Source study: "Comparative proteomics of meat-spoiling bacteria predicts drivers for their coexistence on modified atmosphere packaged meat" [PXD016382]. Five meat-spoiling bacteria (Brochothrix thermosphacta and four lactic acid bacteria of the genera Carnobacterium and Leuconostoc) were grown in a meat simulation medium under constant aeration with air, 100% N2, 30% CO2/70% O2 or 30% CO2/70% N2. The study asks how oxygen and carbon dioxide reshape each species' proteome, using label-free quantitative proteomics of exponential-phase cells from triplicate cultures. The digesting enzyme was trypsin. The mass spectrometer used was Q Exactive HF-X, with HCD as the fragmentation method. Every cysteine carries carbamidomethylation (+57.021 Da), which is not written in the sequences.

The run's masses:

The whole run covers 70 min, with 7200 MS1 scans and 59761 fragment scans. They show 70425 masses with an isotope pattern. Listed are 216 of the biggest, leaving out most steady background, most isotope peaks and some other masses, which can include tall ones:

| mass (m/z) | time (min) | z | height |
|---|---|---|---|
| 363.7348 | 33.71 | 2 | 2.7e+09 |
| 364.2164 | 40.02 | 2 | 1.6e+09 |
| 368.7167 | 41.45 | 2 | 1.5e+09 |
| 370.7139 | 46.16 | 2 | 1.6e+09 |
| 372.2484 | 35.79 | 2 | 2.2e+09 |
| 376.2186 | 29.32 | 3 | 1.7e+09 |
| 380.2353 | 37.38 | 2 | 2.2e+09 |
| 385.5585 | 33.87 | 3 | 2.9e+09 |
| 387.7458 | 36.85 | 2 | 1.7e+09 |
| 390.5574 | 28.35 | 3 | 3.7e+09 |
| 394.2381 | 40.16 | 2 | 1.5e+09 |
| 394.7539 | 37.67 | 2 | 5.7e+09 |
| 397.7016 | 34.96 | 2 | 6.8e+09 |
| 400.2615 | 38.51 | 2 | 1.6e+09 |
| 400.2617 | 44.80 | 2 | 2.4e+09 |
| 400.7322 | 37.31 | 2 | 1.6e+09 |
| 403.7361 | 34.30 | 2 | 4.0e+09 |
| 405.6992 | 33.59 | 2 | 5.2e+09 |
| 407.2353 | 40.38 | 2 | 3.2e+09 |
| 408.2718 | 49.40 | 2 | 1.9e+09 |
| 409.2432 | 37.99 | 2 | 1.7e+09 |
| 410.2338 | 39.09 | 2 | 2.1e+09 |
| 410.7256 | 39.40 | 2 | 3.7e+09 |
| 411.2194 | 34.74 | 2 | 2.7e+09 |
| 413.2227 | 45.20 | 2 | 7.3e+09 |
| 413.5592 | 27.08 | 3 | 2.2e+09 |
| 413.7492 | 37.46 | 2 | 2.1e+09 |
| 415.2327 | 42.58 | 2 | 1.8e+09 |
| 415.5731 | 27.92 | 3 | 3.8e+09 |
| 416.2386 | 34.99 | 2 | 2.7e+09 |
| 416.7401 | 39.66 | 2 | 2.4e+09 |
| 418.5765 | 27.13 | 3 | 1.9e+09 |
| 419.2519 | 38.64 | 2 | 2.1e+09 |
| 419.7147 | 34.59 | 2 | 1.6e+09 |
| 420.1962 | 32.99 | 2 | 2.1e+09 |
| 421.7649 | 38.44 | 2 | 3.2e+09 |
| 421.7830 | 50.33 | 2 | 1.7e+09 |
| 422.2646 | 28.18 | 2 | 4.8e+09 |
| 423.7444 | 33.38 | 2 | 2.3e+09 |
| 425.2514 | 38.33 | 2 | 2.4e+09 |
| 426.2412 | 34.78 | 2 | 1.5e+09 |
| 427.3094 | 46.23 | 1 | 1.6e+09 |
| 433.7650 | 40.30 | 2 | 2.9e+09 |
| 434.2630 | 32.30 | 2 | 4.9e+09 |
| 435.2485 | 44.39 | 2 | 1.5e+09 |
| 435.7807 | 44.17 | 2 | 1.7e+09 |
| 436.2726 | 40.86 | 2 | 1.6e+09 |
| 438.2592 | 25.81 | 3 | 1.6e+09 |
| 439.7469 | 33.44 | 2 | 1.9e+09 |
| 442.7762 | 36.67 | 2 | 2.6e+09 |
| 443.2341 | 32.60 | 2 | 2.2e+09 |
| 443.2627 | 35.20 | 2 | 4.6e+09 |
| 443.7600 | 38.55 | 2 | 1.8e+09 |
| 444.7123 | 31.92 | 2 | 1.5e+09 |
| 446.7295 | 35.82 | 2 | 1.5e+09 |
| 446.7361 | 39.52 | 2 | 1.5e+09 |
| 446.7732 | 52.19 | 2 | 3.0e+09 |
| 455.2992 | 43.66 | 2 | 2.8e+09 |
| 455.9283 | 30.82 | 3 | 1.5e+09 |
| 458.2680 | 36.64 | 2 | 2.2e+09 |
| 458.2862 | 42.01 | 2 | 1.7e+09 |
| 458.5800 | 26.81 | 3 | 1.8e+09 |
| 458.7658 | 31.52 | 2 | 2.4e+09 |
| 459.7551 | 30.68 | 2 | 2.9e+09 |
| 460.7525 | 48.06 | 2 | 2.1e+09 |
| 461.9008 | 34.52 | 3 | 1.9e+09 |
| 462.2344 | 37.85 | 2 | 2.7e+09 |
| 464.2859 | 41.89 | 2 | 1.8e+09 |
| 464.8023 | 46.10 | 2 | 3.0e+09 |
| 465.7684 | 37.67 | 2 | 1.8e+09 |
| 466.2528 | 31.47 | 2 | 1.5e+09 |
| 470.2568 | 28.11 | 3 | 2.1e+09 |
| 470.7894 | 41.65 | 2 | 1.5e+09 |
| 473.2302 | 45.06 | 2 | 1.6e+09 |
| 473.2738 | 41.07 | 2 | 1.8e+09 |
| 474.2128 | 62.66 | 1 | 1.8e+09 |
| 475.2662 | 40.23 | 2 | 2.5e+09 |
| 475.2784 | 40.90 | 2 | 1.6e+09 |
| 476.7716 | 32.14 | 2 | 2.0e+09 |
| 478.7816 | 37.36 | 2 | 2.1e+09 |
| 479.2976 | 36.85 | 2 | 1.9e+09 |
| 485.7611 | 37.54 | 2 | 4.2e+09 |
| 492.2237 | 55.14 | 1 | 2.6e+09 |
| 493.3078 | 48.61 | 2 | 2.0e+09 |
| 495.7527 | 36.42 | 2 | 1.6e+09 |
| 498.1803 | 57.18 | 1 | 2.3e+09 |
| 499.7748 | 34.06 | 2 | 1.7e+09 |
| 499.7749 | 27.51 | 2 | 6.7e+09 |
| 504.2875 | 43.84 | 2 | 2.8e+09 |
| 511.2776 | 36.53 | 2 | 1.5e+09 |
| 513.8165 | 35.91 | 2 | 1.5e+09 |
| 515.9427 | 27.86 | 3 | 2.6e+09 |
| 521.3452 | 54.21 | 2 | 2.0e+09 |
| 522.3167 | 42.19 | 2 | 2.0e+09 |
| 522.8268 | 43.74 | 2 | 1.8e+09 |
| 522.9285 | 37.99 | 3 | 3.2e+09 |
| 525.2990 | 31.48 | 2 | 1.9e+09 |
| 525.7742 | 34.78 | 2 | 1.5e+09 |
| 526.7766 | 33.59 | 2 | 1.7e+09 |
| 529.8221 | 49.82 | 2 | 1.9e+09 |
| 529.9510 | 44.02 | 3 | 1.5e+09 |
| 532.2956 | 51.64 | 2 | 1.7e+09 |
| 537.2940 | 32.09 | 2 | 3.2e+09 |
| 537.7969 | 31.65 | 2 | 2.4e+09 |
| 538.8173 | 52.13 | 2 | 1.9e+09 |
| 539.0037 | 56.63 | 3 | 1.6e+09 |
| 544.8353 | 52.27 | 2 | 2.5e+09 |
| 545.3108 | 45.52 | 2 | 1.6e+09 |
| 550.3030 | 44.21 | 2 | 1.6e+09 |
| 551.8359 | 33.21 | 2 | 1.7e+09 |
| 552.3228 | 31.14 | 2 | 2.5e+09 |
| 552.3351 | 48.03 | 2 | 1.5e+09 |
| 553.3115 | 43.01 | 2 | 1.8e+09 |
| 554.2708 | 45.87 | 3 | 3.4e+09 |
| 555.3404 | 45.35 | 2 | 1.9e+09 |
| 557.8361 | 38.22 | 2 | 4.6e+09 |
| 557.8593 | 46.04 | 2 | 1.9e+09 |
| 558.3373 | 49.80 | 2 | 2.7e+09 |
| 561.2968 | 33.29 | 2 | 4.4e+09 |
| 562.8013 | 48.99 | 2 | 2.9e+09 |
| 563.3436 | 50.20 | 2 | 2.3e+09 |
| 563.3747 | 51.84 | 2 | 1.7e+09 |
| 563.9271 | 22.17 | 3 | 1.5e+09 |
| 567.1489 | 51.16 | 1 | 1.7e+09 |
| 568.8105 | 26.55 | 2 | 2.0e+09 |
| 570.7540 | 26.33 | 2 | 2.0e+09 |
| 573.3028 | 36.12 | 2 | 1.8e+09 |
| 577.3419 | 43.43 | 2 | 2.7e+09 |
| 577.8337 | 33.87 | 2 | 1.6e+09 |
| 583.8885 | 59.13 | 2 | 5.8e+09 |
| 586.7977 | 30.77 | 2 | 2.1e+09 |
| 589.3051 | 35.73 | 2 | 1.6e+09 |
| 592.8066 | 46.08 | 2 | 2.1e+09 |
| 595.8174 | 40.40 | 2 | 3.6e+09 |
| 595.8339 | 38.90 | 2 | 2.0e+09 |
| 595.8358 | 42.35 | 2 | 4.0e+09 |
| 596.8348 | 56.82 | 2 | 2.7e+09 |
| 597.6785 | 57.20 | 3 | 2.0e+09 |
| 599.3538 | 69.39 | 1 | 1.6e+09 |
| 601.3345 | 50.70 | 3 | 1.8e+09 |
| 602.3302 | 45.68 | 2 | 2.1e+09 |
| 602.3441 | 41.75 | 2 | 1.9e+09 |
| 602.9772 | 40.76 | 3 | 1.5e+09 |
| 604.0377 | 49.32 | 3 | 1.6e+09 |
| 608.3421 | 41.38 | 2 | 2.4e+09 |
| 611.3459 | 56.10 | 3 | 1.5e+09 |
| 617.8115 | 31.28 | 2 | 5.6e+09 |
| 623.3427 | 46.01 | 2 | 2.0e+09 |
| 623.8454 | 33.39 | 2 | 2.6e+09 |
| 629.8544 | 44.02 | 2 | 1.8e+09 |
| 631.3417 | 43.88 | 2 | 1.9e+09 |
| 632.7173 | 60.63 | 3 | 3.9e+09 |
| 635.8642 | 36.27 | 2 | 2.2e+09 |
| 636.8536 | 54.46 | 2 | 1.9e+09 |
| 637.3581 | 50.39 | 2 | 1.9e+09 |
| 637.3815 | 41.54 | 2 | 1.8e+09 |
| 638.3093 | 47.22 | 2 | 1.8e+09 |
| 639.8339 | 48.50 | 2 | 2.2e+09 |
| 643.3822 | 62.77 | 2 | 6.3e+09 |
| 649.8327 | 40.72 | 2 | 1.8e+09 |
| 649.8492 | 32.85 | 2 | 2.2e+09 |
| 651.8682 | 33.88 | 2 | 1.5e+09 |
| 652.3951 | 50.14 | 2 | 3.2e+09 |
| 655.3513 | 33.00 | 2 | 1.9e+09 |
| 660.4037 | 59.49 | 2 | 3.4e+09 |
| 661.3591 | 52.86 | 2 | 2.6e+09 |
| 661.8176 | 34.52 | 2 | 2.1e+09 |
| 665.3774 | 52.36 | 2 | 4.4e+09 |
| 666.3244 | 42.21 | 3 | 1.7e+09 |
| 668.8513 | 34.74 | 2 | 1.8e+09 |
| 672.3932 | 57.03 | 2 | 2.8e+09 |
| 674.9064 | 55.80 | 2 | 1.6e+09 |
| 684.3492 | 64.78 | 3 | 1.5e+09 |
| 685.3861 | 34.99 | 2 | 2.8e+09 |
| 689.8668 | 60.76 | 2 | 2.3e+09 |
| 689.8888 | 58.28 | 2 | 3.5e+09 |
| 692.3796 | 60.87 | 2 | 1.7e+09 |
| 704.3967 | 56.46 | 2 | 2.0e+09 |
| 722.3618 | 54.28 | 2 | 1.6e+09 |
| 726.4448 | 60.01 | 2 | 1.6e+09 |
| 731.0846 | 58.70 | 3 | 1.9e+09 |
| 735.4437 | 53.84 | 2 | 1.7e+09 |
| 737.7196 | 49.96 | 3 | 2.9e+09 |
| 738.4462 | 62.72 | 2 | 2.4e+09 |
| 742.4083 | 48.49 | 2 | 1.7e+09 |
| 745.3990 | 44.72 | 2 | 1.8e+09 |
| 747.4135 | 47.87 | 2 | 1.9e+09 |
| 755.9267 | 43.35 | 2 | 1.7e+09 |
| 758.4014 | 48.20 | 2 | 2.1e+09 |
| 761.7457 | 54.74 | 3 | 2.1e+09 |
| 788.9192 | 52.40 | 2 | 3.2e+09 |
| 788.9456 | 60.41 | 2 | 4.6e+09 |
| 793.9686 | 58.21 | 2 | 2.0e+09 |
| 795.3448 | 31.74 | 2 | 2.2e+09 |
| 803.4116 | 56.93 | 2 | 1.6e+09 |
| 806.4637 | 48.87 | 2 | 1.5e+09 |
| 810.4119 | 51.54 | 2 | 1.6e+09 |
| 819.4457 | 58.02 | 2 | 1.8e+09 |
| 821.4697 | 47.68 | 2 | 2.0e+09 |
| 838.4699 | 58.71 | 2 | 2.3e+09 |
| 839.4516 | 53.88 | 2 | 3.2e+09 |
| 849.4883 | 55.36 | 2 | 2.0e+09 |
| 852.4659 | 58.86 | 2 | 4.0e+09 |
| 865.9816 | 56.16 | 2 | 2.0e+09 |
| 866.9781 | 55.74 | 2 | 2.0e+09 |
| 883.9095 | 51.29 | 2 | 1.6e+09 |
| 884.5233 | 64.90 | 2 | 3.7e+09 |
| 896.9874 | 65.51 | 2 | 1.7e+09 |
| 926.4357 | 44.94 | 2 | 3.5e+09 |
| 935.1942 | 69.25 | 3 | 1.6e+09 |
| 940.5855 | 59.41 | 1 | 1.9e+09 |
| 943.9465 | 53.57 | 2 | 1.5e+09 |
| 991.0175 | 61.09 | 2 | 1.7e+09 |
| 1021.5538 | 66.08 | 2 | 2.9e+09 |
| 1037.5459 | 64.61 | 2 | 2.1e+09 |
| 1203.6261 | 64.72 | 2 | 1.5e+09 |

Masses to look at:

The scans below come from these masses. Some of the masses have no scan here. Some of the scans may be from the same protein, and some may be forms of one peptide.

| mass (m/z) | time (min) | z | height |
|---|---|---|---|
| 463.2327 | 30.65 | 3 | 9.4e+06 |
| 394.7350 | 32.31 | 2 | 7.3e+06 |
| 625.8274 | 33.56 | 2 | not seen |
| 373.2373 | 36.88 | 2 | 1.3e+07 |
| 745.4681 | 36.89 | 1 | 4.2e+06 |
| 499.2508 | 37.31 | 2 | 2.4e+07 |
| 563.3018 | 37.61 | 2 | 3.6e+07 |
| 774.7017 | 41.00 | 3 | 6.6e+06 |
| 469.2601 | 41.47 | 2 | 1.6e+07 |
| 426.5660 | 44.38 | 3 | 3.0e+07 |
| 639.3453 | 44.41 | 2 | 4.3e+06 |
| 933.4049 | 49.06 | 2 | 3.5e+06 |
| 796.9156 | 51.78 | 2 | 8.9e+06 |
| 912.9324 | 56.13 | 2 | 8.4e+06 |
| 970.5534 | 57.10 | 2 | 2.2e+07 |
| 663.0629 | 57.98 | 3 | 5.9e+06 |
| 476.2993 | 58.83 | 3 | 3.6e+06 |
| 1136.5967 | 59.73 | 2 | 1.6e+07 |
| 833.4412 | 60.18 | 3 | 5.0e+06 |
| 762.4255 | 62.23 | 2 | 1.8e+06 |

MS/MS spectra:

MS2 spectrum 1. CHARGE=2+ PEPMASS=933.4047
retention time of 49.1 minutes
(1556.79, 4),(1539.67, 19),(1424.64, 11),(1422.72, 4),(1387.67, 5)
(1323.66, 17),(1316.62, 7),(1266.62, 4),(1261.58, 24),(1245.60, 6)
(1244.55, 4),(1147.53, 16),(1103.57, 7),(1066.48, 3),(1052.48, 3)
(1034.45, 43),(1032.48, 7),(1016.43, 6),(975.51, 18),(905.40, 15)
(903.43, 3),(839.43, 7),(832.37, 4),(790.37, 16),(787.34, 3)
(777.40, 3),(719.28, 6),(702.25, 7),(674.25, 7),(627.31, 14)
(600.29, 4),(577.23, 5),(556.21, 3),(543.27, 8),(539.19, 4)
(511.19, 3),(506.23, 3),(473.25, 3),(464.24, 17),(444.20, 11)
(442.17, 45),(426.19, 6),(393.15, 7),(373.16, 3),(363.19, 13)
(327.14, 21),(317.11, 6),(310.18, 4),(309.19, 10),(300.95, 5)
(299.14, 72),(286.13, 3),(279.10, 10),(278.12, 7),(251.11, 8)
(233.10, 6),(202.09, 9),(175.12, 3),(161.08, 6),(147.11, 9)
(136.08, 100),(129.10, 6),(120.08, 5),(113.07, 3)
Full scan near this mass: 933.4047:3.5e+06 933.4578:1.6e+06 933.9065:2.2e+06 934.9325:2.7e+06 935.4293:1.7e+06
Call: YYDYNIEDYYTSEK (almost certain)
Peak labels: 147.11 -> y1 +K, 363.19 -> y3 +SE, 464.24 -> y4 +T, 627.31 -> y5 +Y, 790.37 -> y6 +Y, 905.40 -> y7 +D, 1034.45 -> y8 +E, 1147.53 -> y9 +I, 1261.58 -> y10 +N, 1424.64 -> y11 +Y, 1539.67 -> y12 +D, 327.14 -> b2 +YY, 442.17 -> b3 +D, 719.28 -> b5 +YN, 129.10 -> y1-H2O, 444.20 -> y7-H2O++, 1016.43 -> y8-H2O, 1244.55 -> y10-NH3, 702.25 -> b5-NH3, 299.14 -> a2, 251.11 -> YD-CO internal, 278.12 -> YN internal, 279.10 -> YD internal, 393.15 -> DYN internal, 506.23 -> DYNI internal, 556.21 -> YDYN internal, 136.08 -> imm(Y)

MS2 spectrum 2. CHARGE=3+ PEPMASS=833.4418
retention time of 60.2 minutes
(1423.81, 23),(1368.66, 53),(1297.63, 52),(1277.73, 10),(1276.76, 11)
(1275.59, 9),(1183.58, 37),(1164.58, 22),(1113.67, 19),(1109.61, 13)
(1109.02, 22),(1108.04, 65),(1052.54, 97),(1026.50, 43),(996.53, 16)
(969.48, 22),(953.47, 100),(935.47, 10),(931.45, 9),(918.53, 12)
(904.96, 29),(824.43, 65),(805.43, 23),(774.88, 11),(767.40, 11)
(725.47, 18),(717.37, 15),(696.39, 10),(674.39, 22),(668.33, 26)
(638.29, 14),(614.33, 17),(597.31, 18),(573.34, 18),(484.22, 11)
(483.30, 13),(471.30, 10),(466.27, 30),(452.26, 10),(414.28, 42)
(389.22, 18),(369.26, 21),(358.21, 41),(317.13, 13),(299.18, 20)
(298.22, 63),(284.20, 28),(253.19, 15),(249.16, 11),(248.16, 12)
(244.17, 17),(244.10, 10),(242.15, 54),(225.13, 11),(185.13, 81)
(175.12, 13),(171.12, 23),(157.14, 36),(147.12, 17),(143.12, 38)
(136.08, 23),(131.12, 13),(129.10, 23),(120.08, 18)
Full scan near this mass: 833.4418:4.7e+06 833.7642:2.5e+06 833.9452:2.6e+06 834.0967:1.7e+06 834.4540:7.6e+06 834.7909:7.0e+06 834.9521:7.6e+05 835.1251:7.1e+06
Call: KMEQEWVTNELINTFYLPNK via the M+1 peak (more likely than not)
Peak labels: 147.12 -> y1 +K, 358.21 -> y3 +PN, 471.30 -> y4 +L, 996.53 -> y8, 1109.61 -> y9 +I, 931.45 -> b7, 1275.59 -> b10 +TNE, 638.29 -> b10++, 129.10 -> y1-H2O, 120.08 -> imm(F), 136.08 -> imm(Y)

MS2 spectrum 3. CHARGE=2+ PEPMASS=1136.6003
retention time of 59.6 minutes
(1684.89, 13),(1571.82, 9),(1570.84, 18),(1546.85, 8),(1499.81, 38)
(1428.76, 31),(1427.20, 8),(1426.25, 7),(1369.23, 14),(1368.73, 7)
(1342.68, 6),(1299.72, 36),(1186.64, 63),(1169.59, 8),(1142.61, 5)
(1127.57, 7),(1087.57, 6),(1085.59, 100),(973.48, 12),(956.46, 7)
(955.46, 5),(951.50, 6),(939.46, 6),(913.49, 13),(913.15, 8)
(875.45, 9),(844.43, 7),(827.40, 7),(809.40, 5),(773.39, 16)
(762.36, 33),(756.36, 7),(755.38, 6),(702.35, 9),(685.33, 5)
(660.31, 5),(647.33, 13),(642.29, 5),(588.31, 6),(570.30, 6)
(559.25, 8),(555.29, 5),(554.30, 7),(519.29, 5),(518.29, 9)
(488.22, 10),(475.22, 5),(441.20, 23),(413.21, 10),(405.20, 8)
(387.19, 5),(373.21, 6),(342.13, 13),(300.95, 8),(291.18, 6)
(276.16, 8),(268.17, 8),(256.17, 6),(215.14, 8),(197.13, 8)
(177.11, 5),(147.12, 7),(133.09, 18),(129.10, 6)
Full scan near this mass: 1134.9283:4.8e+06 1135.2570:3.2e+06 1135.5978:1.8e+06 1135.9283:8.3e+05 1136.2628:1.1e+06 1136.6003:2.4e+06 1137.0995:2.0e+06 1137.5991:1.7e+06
Call: ITASSQNAAELTPLIDELEEK (almost certain)
Peak labels: 147.12 -> y1 +K, 276.16 -> y2 +E, 405.20 -> y3 +E, 518.29 -> y4 +L, 647.33 -> y5 +E, 762.36 -> y6 +D, 875.45 -> y7 +I, 1085.59 -> y9 +PL, 1186.64 -> y10 +T, 1299.72 -> y11 +L, 1428.76 -> y12 +E, 1499.81 -> y13 +A, 1570.84 -> y14 +A, 1684.89 -> y15 +N, 215.14 -> b2 +IT, 373.21 -> b4 +AS, 588.31 -> b6 +SQ, 702.35 -> b7 +N, 773.39 -> b8 +A, 844.43 -> b9 +A, 973.48 -> b10 +E, 129.10 -> y1-H2O, 387.19 -> y3-H2O, 197.13 -> b2-H2O, 268.17 -> b3-H2O, 570.30 -> b6-H2O, 685.33 -> b7-NH3, 755.38 -> b8-H2O, 756.36 -> b8-NH3, 827.40 -> b9-NH3, 955.46 -> b10-H2O, 956.46 -> b10-NH3, 1169.59 -> b12-H2O

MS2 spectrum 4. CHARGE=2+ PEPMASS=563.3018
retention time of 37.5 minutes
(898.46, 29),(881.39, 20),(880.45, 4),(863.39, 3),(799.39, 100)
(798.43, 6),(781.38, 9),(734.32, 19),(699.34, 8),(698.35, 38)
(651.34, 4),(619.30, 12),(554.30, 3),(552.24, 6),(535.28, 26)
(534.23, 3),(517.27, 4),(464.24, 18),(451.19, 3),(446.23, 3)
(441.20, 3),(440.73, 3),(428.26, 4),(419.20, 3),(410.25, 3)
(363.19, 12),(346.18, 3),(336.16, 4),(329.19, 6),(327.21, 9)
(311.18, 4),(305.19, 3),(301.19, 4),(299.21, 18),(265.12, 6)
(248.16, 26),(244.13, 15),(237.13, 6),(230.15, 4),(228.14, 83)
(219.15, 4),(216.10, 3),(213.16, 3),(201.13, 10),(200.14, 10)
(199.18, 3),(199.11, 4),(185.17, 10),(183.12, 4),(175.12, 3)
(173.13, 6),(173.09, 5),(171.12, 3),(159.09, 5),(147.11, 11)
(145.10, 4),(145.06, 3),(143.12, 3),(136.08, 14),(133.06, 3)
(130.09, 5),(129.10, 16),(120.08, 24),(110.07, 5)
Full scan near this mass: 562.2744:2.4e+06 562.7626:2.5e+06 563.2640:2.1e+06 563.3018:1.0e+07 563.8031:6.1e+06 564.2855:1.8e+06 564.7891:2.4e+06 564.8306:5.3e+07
Call: GGLVTYATDTK (almost certain)
Peak labels: 147.11 -> y1 +K, 248.16 -> y2 +T, 363.19 -> y3 +D, 464.24 -> y4 +T, 535.28 -> y5 +A, 698.35 -> y6 +Y, 799.39 -> y7 +T, 898.46 -> y8 +V, 228.14 -> b3 +GGL, 327.21 -> b4 +V, 428.26 -> b5 +T, 129.10 -> y1-H2O, 130.09 -> y1-NH3, 230.15 -> y2-H2O, 446.23 -> y4-H2O, 517.27 -> y5-H2O, 781.38 -> y7-H2O, 880.45 -> y8-H2O, 440.73 -> y8-H2O++, 410.25 -> b5-H2O, 200.14 -> a3, 299.21 -> a4, 554.30 -> prec-H2O++, 143.12 -> GL-CO internal, 145.10 -> AT-CO internal, 171.12 -> GL internal, 173.09 -> AT internal, 173.13 -> VT-CO internal, 183.12 -> VT-H2O internal, 185.17 -> LV-CO internal, 201.13 -> VT internal, 213.16 -> LV internal, 237.13 -> TY-CO internal, 265.12 -> TY internal, 336.16 -> TYA internal, 451.19 -> YATD internal, 136.08 -> imm(Y)

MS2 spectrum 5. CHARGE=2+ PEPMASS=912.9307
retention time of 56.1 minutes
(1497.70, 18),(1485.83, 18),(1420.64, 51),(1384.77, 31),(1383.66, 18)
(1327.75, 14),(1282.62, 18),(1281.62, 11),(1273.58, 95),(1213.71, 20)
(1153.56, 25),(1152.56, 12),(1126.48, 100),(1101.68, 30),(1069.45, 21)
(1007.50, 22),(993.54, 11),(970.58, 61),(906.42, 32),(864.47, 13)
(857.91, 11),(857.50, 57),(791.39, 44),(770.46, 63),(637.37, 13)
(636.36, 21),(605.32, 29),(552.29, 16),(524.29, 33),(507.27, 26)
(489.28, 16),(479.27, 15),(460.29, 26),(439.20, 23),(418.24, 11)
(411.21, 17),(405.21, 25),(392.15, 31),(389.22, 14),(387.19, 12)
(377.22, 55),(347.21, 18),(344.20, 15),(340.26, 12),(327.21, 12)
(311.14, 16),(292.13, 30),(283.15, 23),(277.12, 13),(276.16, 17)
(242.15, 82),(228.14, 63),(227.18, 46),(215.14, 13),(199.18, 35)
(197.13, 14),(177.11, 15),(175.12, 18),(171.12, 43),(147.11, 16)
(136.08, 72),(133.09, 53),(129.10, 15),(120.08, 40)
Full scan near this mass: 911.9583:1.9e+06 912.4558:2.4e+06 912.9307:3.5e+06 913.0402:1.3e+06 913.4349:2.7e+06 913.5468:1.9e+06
Call: LGAYFFGYDGESLEEK (almost certain)
Peak labels: 147.11 -> y1 +K, 605.32 -> y5, 791.39 -> y7 +GE, 906.42 -> y8 +D, 1273.58 -> y11 +FGY, 171.12 -> b2 +LG, 242.15 -> b3 +A, 405.21 -> b4 +Y, 552.29 -> b5 +F, 129.10 -> y1-H2O, 387.19 -> y3-H2O, 377.22 -> a4, 524.29 -> a5, 292.13 -> GAY internal, 439.20 -> GAYF internal, 120.08 -> imm(F), 136.08 -> imm(Y)
Likely also present: INVNTECQEVFAAATR [z=2] - 175.12 -> y1, 228.14 -> b2, 327.21 -> b3, 347.21 -> y3, 418.24 -> y4, 489.28 -> y5, 636.36 -> y6, 864.47 -> y8, 1152.56 -> y10

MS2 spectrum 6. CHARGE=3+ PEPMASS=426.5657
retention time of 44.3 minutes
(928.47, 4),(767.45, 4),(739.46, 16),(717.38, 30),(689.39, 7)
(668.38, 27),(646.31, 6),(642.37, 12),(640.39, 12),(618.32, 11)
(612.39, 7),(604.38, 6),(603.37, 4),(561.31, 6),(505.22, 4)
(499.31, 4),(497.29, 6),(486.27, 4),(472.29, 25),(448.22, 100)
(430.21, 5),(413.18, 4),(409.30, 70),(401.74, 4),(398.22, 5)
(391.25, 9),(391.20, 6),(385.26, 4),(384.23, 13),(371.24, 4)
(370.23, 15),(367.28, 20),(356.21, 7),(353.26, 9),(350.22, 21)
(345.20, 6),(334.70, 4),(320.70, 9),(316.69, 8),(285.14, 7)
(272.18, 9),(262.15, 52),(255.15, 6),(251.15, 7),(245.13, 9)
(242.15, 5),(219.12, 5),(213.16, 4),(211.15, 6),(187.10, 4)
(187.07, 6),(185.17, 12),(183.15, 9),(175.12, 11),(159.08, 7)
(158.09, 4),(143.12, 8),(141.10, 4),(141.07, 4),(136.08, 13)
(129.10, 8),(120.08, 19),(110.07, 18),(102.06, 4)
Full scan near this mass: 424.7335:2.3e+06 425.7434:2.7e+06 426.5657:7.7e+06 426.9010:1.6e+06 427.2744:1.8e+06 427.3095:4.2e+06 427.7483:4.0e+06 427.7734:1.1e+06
Call: VLHFYGIGESR (almost certain)
Peak labels: 175.12 -> y1 +R, 262.15 -> y2 +S, 391.20 -> y3 +E, 448.22 -> y4 +G, 561.31 -> y5 +I, 618.32 -> y6 +G, 928.47 -> y8 +FY, 213.16 -> b2 +VL, 350.22 -> b3 +H, 497.29 -> b4 +F, 717.38 -> b6 +YG, 158.09 -> y1-NH3, 245.13 -> y2-NH3, 187.10 -> y3-H2O++, 430.21 -> y4-H2O, 185.17 -> a2, 689.39 -> a6, 159.08 -> GE-CO internal, 187.07 -> GE internal, 251.15 -> LH internal, 285.14 -> HF internal, 398.22 -> LHF internal, 505.22 -> HFYG internal, 102.06 -> imm(E), 110.07 -> imm(H), 120.08 -> imm(F), 136.08 -> imm(Y)

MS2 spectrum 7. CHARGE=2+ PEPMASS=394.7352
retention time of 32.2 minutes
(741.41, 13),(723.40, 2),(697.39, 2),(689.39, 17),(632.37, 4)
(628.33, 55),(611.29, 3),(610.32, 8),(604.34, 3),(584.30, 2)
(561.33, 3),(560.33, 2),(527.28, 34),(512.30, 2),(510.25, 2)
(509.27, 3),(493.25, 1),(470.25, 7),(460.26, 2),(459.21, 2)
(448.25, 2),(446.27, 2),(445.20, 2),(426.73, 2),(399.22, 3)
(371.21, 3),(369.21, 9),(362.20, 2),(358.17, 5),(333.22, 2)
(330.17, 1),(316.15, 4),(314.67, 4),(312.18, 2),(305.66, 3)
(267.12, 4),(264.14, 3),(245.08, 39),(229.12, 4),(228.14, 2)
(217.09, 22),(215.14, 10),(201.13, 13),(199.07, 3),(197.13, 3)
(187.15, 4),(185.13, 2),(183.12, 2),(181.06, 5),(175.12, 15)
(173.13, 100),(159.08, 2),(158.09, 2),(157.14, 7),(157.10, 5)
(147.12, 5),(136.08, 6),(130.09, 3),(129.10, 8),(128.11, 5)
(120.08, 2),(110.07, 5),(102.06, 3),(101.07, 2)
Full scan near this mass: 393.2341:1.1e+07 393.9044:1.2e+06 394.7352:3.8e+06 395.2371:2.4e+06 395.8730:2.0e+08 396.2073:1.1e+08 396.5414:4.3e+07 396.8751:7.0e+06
Call: VGALDSVK (highly likely)
Peak labels: 147.12 -> y1 +K, 333.22 -> y3 +SV, 448.25 -> y4 +D, 561.33 -> y5 +L, 632.37 -> y6 +A, 689.39 -> y7 +G, 157.10 -> b2 +VG, 228.14 -> b3 +A, 130.09 -> y1-NH3, 129.10 -> a2

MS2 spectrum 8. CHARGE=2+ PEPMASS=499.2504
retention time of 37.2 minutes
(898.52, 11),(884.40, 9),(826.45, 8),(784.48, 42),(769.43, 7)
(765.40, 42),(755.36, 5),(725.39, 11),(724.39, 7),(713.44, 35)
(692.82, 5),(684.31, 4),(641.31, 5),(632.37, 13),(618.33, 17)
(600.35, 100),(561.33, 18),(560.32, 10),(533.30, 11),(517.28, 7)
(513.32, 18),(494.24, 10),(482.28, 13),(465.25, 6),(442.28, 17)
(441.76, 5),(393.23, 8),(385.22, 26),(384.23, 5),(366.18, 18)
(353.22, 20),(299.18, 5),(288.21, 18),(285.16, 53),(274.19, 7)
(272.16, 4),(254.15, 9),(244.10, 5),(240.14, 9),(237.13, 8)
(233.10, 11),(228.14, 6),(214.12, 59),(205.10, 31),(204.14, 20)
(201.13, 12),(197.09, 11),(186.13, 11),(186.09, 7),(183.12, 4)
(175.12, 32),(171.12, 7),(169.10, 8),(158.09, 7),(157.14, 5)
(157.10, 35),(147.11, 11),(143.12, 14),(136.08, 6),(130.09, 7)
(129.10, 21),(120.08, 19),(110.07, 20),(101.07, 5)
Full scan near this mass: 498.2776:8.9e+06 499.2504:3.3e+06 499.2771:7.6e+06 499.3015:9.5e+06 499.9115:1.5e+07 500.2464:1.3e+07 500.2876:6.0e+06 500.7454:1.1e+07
Call: TMFTNEVR (almost certain)
Peak labels: 175.12 -> y1 +R, 274.19 -> y2 +V, 517.28 -> y4 +NE, 618.33 -> y5 +T, 765.40 -> y6 +F, 233.10 -> b2 +TM, 158.09 -> y1-NH3, 205.10 -> a2, 120.08 -> imm(F)
Likely also present: VNAISAGPIR [z=2] - 214.12 -> b2, 285.16 -> b3, 288.21 -> y2, 442.28 -> y4, 513.32 -> y5, 600.35 -> y6, 713.44 -> y7, 784.48 -> y8, 898.52 -> y9

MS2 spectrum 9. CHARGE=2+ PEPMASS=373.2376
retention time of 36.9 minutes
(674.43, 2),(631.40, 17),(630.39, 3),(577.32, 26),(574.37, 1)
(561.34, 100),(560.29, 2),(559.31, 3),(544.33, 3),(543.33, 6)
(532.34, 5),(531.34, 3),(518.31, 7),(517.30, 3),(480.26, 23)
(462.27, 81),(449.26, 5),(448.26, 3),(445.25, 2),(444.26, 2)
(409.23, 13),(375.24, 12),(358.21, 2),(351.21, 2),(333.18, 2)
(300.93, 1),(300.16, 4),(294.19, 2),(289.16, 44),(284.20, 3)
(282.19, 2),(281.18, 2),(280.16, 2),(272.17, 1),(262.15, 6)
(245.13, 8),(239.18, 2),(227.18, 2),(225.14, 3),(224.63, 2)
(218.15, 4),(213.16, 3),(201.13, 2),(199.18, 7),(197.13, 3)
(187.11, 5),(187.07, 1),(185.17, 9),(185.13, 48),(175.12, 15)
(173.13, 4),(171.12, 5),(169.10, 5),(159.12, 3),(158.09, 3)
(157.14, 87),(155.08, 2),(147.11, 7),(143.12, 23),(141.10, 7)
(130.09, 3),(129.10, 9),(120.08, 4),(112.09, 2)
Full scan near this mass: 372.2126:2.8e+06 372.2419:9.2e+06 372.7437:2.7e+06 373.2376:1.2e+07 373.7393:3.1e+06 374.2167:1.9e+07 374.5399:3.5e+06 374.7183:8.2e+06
Call: ALVSISR (almost certain)
Peak labels: 175.12 -> y1 +R, 262.15 -> y2 +S, 375.24 -> y3 +I, 462.27 -> y4 +S, 561.34 -> y5 +V, 281.18 -> y5++, 674.43 -> y6 +L, 185.13 -> b2 +AL, 284.20 -> b3 +V, 158.09 -> y1-NH3, 245.13 -> y2-NH3, 358.21 -> y3-NH3, 444.26 -> y4-H2O, 445.25 -> y4-NH3, 543.33 -> y5-H2O, 272.17 -> y5-H2O++, 157.14 -> a2, 159.12 -> VS-CO internal, 169.10 -> VS-H2O internal, 173.13 -> SI-CO internal, 185.17 -> LV-CO internal, 187.11 -> VS internal, 201.13 -> SI internal, 213.16 -> LV internal, 112.09 -> imm(R-NH3)

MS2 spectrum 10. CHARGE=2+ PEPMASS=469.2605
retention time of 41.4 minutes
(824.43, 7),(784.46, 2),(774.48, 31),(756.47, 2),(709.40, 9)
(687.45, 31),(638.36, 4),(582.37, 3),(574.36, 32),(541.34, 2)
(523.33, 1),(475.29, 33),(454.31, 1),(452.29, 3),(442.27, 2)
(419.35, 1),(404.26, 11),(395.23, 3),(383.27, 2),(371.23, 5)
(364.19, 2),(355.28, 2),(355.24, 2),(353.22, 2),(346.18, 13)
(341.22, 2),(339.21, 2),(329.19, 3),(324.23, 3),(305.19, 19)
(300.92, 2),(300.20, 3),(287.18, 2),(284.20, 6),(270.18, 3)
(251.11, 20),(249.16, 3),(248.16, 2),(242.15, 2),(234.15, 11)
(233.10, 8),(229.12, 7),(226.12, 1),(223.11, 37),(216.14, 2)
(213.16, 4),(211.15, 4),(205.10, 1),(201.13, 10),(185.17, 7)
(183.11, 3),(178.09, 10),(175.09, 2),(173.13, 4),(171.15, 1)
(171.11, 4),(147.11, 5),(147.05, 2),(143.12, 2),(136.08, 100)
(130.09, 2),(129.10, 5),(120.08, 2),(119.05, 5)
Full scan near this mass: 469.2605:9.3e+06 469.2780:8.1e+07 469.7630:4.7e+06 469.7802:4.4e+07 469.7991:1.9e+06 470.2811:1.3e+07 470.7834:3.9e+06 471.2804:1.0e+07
Call: LDAGSVFTK (highly likely)
Peak labels: 147.11 -> y1 +K, 248.16 -> y2 +T, 638.36 -> y6, 709.40 -> y7 +A, 824.43 -> y8 +D, 229.12 -> b2 +LD, 129.10 -> y1-H2O, 130.09 -> y1-NH3, 201.13 -> a2, 120.08 -> imm(F)
Likely also present: YSLVAVASK [z=2] - 234.15 -> y2, 251.11 -> b2, 305.19 -> y3, 364.19 -> b3, 404.26 -> y4, 475.29 -> y5, 574.36 -> y6, 687.45 -> y7, 774.48 -> y8

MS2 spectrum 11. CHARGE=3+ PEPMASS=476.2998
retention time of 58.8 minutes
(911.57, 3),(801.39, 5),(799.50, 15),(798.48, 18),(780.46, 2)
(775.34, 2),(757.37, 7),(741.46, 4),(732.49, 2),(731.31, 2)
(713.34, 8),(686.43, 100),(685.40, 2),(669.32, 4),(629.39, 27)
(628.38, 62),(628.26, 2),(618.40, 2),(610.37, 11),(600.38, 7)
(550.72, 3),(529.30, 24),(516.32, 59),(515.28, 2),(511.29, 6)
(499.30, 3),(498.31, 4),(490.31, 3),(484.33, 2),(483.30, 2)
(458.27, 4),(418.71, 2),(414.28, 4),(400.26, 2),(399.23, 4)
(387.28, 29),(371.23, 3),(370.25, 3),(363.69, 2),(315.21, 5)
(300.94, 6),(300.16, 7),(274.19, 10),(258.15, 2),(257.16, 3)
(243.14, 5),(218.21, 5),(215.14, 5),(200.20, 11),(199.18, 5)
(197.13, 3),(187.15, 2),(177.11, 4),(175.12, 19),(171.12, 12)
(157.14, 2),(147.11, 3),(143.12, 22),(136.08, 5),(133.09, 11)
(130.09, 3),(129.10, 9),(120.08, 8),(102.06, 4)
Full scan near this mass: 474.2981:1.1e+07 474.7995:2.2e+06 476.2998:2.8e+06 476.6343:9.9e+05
Call: KTIADVLGLELVR (almost certain)
Peak labels: 175.12 -> y1 +R, 274.19 -> y2 +V, 387.28 -> y3 +L, 516.32 -> y4 +E, 315.21 -> y5++ +L, 686.43 -> y6 +G, 400.26 -> y7++ +L, 414.28 -> b4, 529.30 -> b5 +D, 628.38 -> b6 +V, 741.46 -> b7 +L, 371.23 -> b7++, 798.48 -> b8 +G, 911.57 -> b9 +L, 257.16 -> y2-NH3, 370.25 -> y3-NH3, 498.31 -> y4-H2O, 499.30 -> y4-NH3, 511.29 -> b5-H2O, 610.37 -> b6-H2O, 780.46 -> b8-H2O, 600.38 -> a6, 143.12 -> LG-CO internal, 171.12 -> LG internal, 187.15 -> TI-CO internal, 197.13 -> TI-H2O internal, 215.14 -> TI internal, 243.14 -> LE internal, 300.16 -> IAD internal, 399.23 -> IADV internal, 102.06 -> imm(E)

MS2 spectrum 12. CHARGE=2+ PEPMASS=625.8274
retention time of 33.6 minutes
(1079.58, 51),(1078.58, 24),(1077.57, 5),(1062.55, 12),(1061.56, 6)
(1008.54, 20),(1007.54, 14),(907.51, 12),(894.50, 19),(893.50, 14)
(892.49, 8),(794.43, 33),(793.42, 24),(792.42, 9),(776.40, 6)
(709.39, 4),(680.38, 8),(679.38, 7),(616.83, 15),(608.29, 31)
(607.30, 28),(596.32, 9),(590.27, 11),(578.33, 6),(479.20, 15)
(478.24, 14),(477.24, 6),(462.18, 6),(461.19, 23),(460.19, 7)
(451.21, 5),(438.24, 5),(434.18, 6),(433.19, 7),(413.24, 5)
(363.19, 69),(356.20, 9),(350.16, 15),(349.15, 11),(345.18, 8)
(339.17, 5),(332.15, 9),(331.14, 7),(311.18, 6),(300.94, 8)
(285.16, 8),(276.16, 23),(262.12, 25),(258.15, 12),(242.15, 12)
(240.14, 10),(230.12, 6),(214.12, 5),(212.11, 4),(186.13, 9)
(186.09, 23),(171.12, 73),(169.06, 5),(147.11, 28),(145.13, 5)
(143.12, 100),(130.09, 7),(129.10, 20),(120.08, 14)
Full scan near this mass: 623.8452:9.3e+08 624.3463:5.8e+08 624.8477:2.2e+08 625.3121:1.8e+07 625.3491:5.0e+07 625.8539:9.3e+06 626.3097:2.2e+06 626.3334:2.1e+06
Call: QTNPTLGTYAGK (highly likely)
Peak labels: 147.11 -> y1 +K, 438.24 -> y4 +YAG, 709.39 -> y7 +LGT, 230.12 -> b2 +QT, 130.09 -> y1-NH3, 258.15 -> y3-NH3, 792.42 -> y8-H2O, 793.42 -> y8-NH3, 212.11 -> b2-H2O, 616.83 -> prec-H2O++

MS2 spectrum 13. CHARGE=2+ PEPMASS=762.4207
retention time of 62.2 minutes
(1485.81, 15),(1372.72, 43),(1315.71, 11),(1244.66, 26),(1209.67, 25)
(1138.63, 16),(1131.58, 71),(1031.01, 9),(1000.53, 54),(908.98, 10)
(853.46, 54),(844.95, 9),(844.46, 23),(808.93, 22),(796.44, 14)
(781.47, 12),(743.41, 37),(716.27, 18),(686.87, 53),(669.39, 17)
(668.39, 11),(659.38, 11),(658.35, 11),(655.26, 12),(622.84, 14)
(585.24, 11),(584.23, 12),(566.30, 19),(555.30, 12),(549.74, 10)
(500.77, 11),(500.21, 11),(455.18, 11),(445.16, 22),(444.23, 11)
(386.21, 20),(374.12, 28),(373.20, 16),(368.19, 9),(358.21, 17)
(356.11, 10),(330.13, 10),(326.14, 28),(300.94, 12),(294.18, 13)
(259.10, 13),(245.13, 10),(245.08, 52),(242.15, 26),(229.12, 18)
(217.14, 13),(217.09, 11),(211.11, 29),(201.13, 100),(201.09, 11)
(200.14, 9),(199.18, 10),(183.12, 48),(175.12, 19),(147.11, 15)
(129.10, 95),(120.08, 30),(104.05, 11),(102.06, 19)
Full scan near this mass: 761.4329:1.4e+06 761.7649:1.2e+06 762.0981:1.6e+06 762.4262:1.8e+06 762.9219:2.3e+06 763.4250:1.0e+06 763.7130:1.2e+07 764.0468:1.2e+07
Call: DAKAEEVILNFFK (highly likely)
Peak labels: 147.11 -> y1 +K, 294.18 -> y2 +F, 555.30 -> y4 +NF, 668.39 -> y5 +L, 781.47 -> y6 +I, 1138.63 -> y9 +EEV, 1209.67 -> y10 +A, 669.39 -> y11++ +K, 386.21 -> b4, 129.10 -> y1-H2O, 368.19 -> b4-H2O, 358.21 -> a4, 102.06 -> imm(E), 120.08 -> imm(F)

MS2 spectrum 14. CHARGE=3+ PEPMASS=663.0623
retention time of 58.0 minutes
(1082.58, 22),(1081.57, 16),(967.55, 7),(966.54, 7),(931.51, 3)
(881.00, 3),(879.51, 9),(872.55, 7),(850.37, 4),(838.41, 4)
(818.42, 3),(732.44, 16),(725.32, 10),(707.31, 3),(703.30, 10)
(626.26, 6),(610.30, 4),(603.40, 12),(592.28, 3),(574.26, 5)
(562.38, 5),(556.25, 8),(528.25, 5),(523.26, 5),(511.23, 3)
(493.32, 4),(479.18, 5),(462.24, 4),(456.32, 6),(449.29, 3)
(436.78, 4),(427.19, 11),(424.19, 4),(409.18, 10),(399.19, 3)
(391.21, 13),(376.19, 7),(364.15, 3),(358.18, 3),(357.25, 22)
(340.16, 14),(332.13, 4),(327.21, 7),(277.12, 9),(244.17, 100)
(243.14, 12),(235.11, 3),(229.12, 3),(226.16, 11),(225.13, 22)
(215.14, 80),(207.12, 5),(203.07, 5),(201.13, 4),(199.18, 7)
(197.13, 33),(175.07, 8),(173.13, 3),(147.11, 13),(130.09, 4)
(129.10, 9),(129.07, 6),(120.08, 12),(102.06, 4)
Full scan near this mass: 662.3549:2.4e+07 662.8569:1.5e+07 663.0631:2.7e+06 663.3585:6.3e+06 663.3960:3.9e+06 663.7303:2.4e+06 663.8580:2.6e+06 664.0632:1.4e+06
Call: LVHVLPVNLALDQLAPM(+15.99)K (highly likely)
Peak labels: 147.11 -> y1 +K, 391.21 -> y3 +PM(+15.99), 462.24 -> y4 +A, 818.42 -> y7 +DQL, 931.51 -> y8 +L, 449.29 -> b4, 562.38 -> b5 +L, 872.55 -> b8 +PVN, 436.78 -> b8++, 493.32 -> b9++ +L, 129.10 -> y1-H2O, 130.09 -> y1-NH3, 277.12 -> y2-NH3, 327.21 -> y3-CH4SO

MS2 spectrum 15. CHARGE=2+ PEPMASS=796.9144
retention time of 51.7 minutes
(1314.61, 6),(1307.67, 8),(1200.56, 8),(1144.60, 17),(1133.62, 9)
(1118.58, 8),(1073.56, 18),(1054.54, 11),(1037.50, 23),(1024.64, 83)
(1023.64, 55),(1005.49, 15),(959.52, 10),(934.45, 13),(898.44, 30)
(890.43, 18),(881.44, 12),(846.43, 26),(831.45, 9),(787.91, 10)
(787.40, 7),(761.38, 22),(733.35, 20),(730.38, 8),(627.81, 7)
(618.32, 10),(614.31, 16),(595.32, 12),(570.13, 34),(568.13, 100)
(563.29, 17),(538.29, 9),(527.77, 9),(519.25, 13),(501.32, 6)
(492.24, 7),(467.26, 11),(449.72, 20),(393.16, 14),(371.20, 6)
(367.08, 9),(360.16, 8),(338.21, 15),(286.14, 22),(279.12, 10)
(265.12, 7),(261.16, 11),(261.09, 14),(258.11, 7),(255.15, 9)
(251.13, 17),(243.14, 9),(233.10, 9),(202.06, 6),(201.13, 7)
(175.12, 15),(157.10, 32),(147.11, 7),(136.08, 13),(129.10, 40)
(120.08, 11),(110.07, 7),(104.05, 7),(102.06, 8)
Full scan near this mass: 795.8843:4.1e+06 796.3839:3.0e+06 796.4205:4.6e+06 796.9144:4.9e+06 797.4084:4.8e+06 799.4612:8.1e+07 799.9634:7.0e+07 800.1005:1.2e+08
Call: GVEYANLLDVEENK (highly likely)
Peak labels: 147.11 -> y1 +K, 261.16 -> y2 +N, 519.25 -> y4 +EE, 618.32 -> y5 +V, 733.35 -> y6 +D, 846.43 -> y7 +L, 959.52 -> y8 +L, 1073.56 -> y9 +N, 1144.60 -> y10 +A, 1307.67 -> y11 +Y, 157.10 -> b2 +GV, 286.14 -> b3 +E, 129.10 -> a2, 787.91 -> prec-H2O++, 102.06 -> imm(E), 136.08 -> imm(Y)

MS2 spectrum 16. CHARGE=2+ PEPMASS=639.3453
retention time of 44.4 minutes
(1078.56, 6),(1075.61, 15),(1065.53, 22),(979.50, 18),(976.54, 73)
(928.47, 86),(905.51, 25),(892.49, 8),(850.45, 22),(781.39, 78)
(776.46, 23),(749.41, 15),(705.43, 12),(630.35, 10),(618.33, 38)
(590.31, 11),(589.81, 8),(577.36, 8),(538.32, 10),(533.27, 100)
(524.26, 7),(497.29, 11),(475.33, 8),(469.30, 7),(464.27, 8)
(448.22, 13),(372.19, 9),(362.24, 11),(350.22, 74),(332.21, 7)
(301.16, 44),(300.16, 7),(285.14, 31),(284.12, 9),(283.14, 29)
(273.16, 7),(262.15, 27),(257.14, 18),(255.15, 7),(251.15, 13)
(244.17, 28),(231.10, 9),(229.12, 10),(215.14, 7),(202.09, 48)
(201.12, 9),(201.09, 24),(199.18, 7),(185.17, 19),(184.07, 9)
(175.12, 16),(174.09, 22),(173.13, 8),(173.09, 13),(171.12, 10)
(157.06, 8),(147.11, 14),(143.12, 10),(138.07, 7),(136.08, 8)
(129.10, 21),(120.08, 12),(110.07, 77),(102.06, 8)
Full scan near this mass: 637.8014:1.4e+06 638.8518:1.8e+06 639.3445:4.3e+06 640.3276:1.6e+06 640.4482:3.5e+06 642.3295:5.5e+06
The same neutral mass as scan 6, at another charge and at about the same time. The peaks in common include scan 6's b3, b4, y1, y2, y4, y6 and y8.
Call: VLHFYGIGESR (almost certain)
Peak labels: 175.12 -> y1 +R, 262.15 -> y2 +S, 448.22 -> y4 +GE, 618.33 -> y6 +GI, 781.39 -> y7 +Y, 928.47 -> y8 +F, 1065.53 -> y9 +H, 533.27 -> y9++, 589.81 -> y10++ +L, 350.22 -> b3 +VLH, 497.29 -> b4 +F, 301.16 -> y6-NH3++, 524.26 -> y9-H2O++, 332.21 -> b3-H2O, 185.17 -> a2, 469.30 -> a4, 143.12 -> GI-CO internal, 171.12 -> GI internal, 251.15 -> LH internal, 257.14 -> HF-CO internal, 285.14 -> HF internal, 300.16 -> IGE internal, 102.06 -> imm(E), 110.07 -> imm(H), 120.08 -> imm(F), 136.08 -> imm(Y)

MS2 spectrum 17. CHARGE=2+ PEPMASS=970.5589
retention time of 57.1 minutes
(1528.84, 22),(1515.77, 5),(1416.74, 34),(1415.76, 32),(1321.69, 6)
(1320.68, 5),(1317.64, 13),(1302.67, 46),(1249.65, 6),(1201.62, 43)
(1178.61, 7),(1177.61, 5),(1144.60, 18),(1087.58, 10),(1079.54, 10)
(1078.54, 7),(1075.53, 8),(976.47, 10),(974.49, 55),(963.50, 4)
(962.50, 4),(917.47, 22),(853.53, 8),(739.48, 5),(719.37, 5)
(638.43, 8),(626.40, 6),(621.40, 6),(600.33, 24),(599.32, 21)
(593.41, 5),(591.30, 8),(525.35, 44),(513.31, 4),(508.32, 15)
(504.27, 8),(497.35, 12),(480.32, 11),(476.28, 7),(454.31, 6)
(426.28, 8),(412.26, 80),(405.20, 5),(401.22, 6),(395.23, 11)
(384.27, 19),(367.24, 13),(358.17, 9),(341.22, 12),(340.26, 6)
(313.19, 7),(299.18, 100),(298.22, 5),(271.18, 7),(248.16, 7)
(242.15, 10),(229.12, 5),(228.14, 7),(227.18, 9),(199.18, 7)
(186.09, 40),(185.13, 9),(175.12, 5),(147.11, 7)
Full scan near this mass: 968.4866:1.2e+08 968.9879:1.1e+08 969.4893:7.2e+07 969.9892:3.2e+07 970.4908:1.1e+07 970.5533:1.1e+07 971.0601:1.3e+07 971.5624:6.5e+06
Call: ANLIIITGGLGPTQDDLTK (highly likely)
Peak labels: 147.11 -> y1 +K, 248.16 -> y2 +T, 476.28 -> y4 +DL, 591.30 -> y5 +D, 719.37 -> y6 +Q, 917.47 -> y8 +PT, 974.49 -> y9 +G, 1087.58 -> y10 +L, 1144.60 -> y11 +G, 1201.62 -> y12 +G, 1302.67 -> y13 +T, 1415.76 -> y14 +I, 1528.84 -> y15 +I, 186.09 -> b2 +AN, 299.18 -> b3 +L, 412.26 -> b4 +I, 525.35 -> b5 +I, 638.43 -> b6 +I, 739.48 -> b7 +T, 853.53 -> b9 +GG, 395.23 -> b4-NH3, 508.32 -> b5-NH3, 621.40 -> b6-NH3, 271.18 -> a3, 384.27 -> a4, 497.35 -> a5, 199.18 -> LI-CO internal, 227.18 -> LI internal, 228.14 -> NL internal, 229.12 -> DL internal, 340.26 -> LII internal, 341.22 -> NLI internal, 454.31 -> NLII internal

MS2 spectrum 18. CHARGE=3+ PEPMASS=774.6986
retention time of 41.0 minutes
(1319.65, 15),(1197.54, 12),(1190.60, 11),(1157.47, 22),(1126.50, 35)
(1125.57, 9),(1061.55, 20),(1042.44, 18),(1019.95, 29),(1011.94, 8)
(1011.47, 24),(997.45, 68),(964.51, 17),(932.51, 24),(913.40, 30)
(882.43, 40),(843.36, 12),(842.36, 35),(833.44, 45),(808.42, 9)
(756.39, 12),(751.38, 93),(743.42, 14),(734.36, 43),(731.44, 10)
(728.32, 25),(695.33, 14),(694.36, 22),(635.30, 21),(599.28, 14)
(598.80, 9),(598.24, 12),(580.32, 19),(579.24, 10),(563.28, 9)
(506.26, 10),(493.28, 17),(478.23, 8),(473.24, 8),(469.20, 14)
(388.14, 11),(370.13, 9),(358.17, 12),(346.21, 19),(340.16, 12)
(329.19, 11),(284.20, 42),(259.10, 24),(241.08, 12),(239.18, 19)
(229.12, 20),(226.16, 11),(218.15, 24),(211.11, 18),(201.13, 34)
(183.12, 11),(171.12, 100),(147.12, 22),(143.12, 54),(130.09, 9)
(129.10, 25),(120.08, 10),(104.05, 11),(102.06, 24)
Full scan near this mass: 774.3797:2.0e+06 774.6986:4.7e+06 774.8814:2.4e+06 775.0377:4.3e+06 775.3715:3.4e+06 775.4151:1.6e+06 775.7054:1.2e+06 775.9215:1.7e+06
Call: AVIPKDEEENAEDMGNSFQAK (almost certain)
Peak labels: 147.12 -> y1 +K, 218.15 -> y2 +A, 346.21 -> y3 +Q, 493.28 -> y4 +F, 580.32 -> y5 +S, 694.36 -> y6 +N, 751.38 -> y7 +G, 882.43 -> y8 +M, 997.45 -> y9 +D, 1126.50 -> y10 +E, 1197.54 -> y11 +A, 599.28 -> y11++, 1019.95 -> y18++, 171.12 -> b2 +AV, 284.20 -> b3 +I, 506.26 -> b9++, 563.28 -> b10++ +N, 598.80 -> b11++ +A, 129.10 -> y1-H2O, 130.09 -> y1-NH3, 201.13 -> y2-NH3, 329.19 -> y3-NH3, 734.36 -> y7-NH3, 143.12 -> a2, 226.16 -> PK internal, 241.08 -> EE-H2O internal, 259.10 -> EE internal, 370.13 -> EEE-H2O internal, 388.14 -> EEE internal, 728.32 -> PKDEEE internal, 102.06 -> imm(E), 104.05 -> imm(M), 120.08 -> imm(F)
Likely also present: SKQEIGVIGM(+15.99)GVMGK [z=2] - 473.24 -> b4, 695.33 -> y7, 808.42 -> y8, 964.51 -> y10

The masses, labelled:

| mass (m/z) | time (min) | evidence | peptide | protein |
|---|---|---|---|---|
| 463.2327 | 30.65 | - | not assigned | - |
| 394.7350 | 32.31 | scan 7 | VGALDSVK | ABC transporter permease (A0A1D2LMK8) |
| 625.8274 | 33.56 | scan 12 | QTNPTLGTYAGK | cinA |
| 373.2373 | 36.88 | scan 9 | ALVSISR | ABC transporter permease (A0A1D2LMK8) |
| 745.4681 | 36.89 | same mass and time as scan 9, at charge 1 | ALVSISR | ABC transporter permease (A0A1D2LMK8) |
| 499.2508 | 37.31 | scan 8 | TMFTNEVR | cinA |
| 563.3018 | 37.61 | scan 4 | GGLVTYATDTK | cinA |
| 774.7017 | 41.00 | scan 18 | AVIPKDEEENAEDMGNSFQAK | ABC transporter permease (A0A1D2LMK8) |
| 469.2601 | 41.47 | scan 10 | LDAGSVFTK | ABC transporter permease (A0A1D2LMK8) |
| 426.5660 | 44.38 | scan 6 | VLHFYGIGESR | cinA |
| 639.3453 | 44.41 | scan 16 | VLHFYGIGESR | cinA |
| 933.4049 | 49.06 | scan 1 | YYDYNIEDYYTSEK | ABC transporter permease (A0A1D2LMK8) |
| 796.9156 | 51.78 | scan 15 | GVEYANLLDVEENK | ABC transporter permease (A0A1D2LMK8) |
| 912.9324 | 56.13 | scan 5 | LGAYFFGYDGESLEEK | cinA |
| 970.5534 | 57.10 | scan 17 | ANLIIITGGLGPTQDDLTK | cinA |
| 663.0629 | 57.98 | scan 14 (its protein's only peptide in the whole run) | LVHVLPVNLALDQLAPM(+15.99)K | kdpC (rests on one peptide) |
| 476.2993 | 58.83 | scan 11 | KTIADVLGLELVR | cinA |
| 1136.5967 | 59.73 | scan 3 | ITASSQNAAELTPLIDELEEK | cinA |
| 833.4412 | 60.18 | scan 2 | KMEQEWVTNELINTFYLPNK via the M+1 peak (uncertain) | ABC transporter permease (A0A1D2LMK8), if the peptide is right |
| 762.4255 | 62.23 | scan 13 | DAKAEEVILNFFK | cinA |

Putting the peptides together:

- Scans 1, 7, 9, 10, 15 and 18: 6 peptides of ABC transporter permease (BTBSAS_50134, A0A1D2LMK8). These scans cover residues 7-13, 91-112, 115-149 and 152-160 of its 499 residues. Scan 2 may belong here too.
- Scans 3, 4, 5, 6, 8, 11, 12, 13, 16 and 17: 9 peptides of Putative competence-damage inducible protein (cinA, A0A1D2L7N7). These scans cover residues 60-104, 159-166, 182-192, 204-215, 222-242, 247-262 and 301-311 of its 418 residues.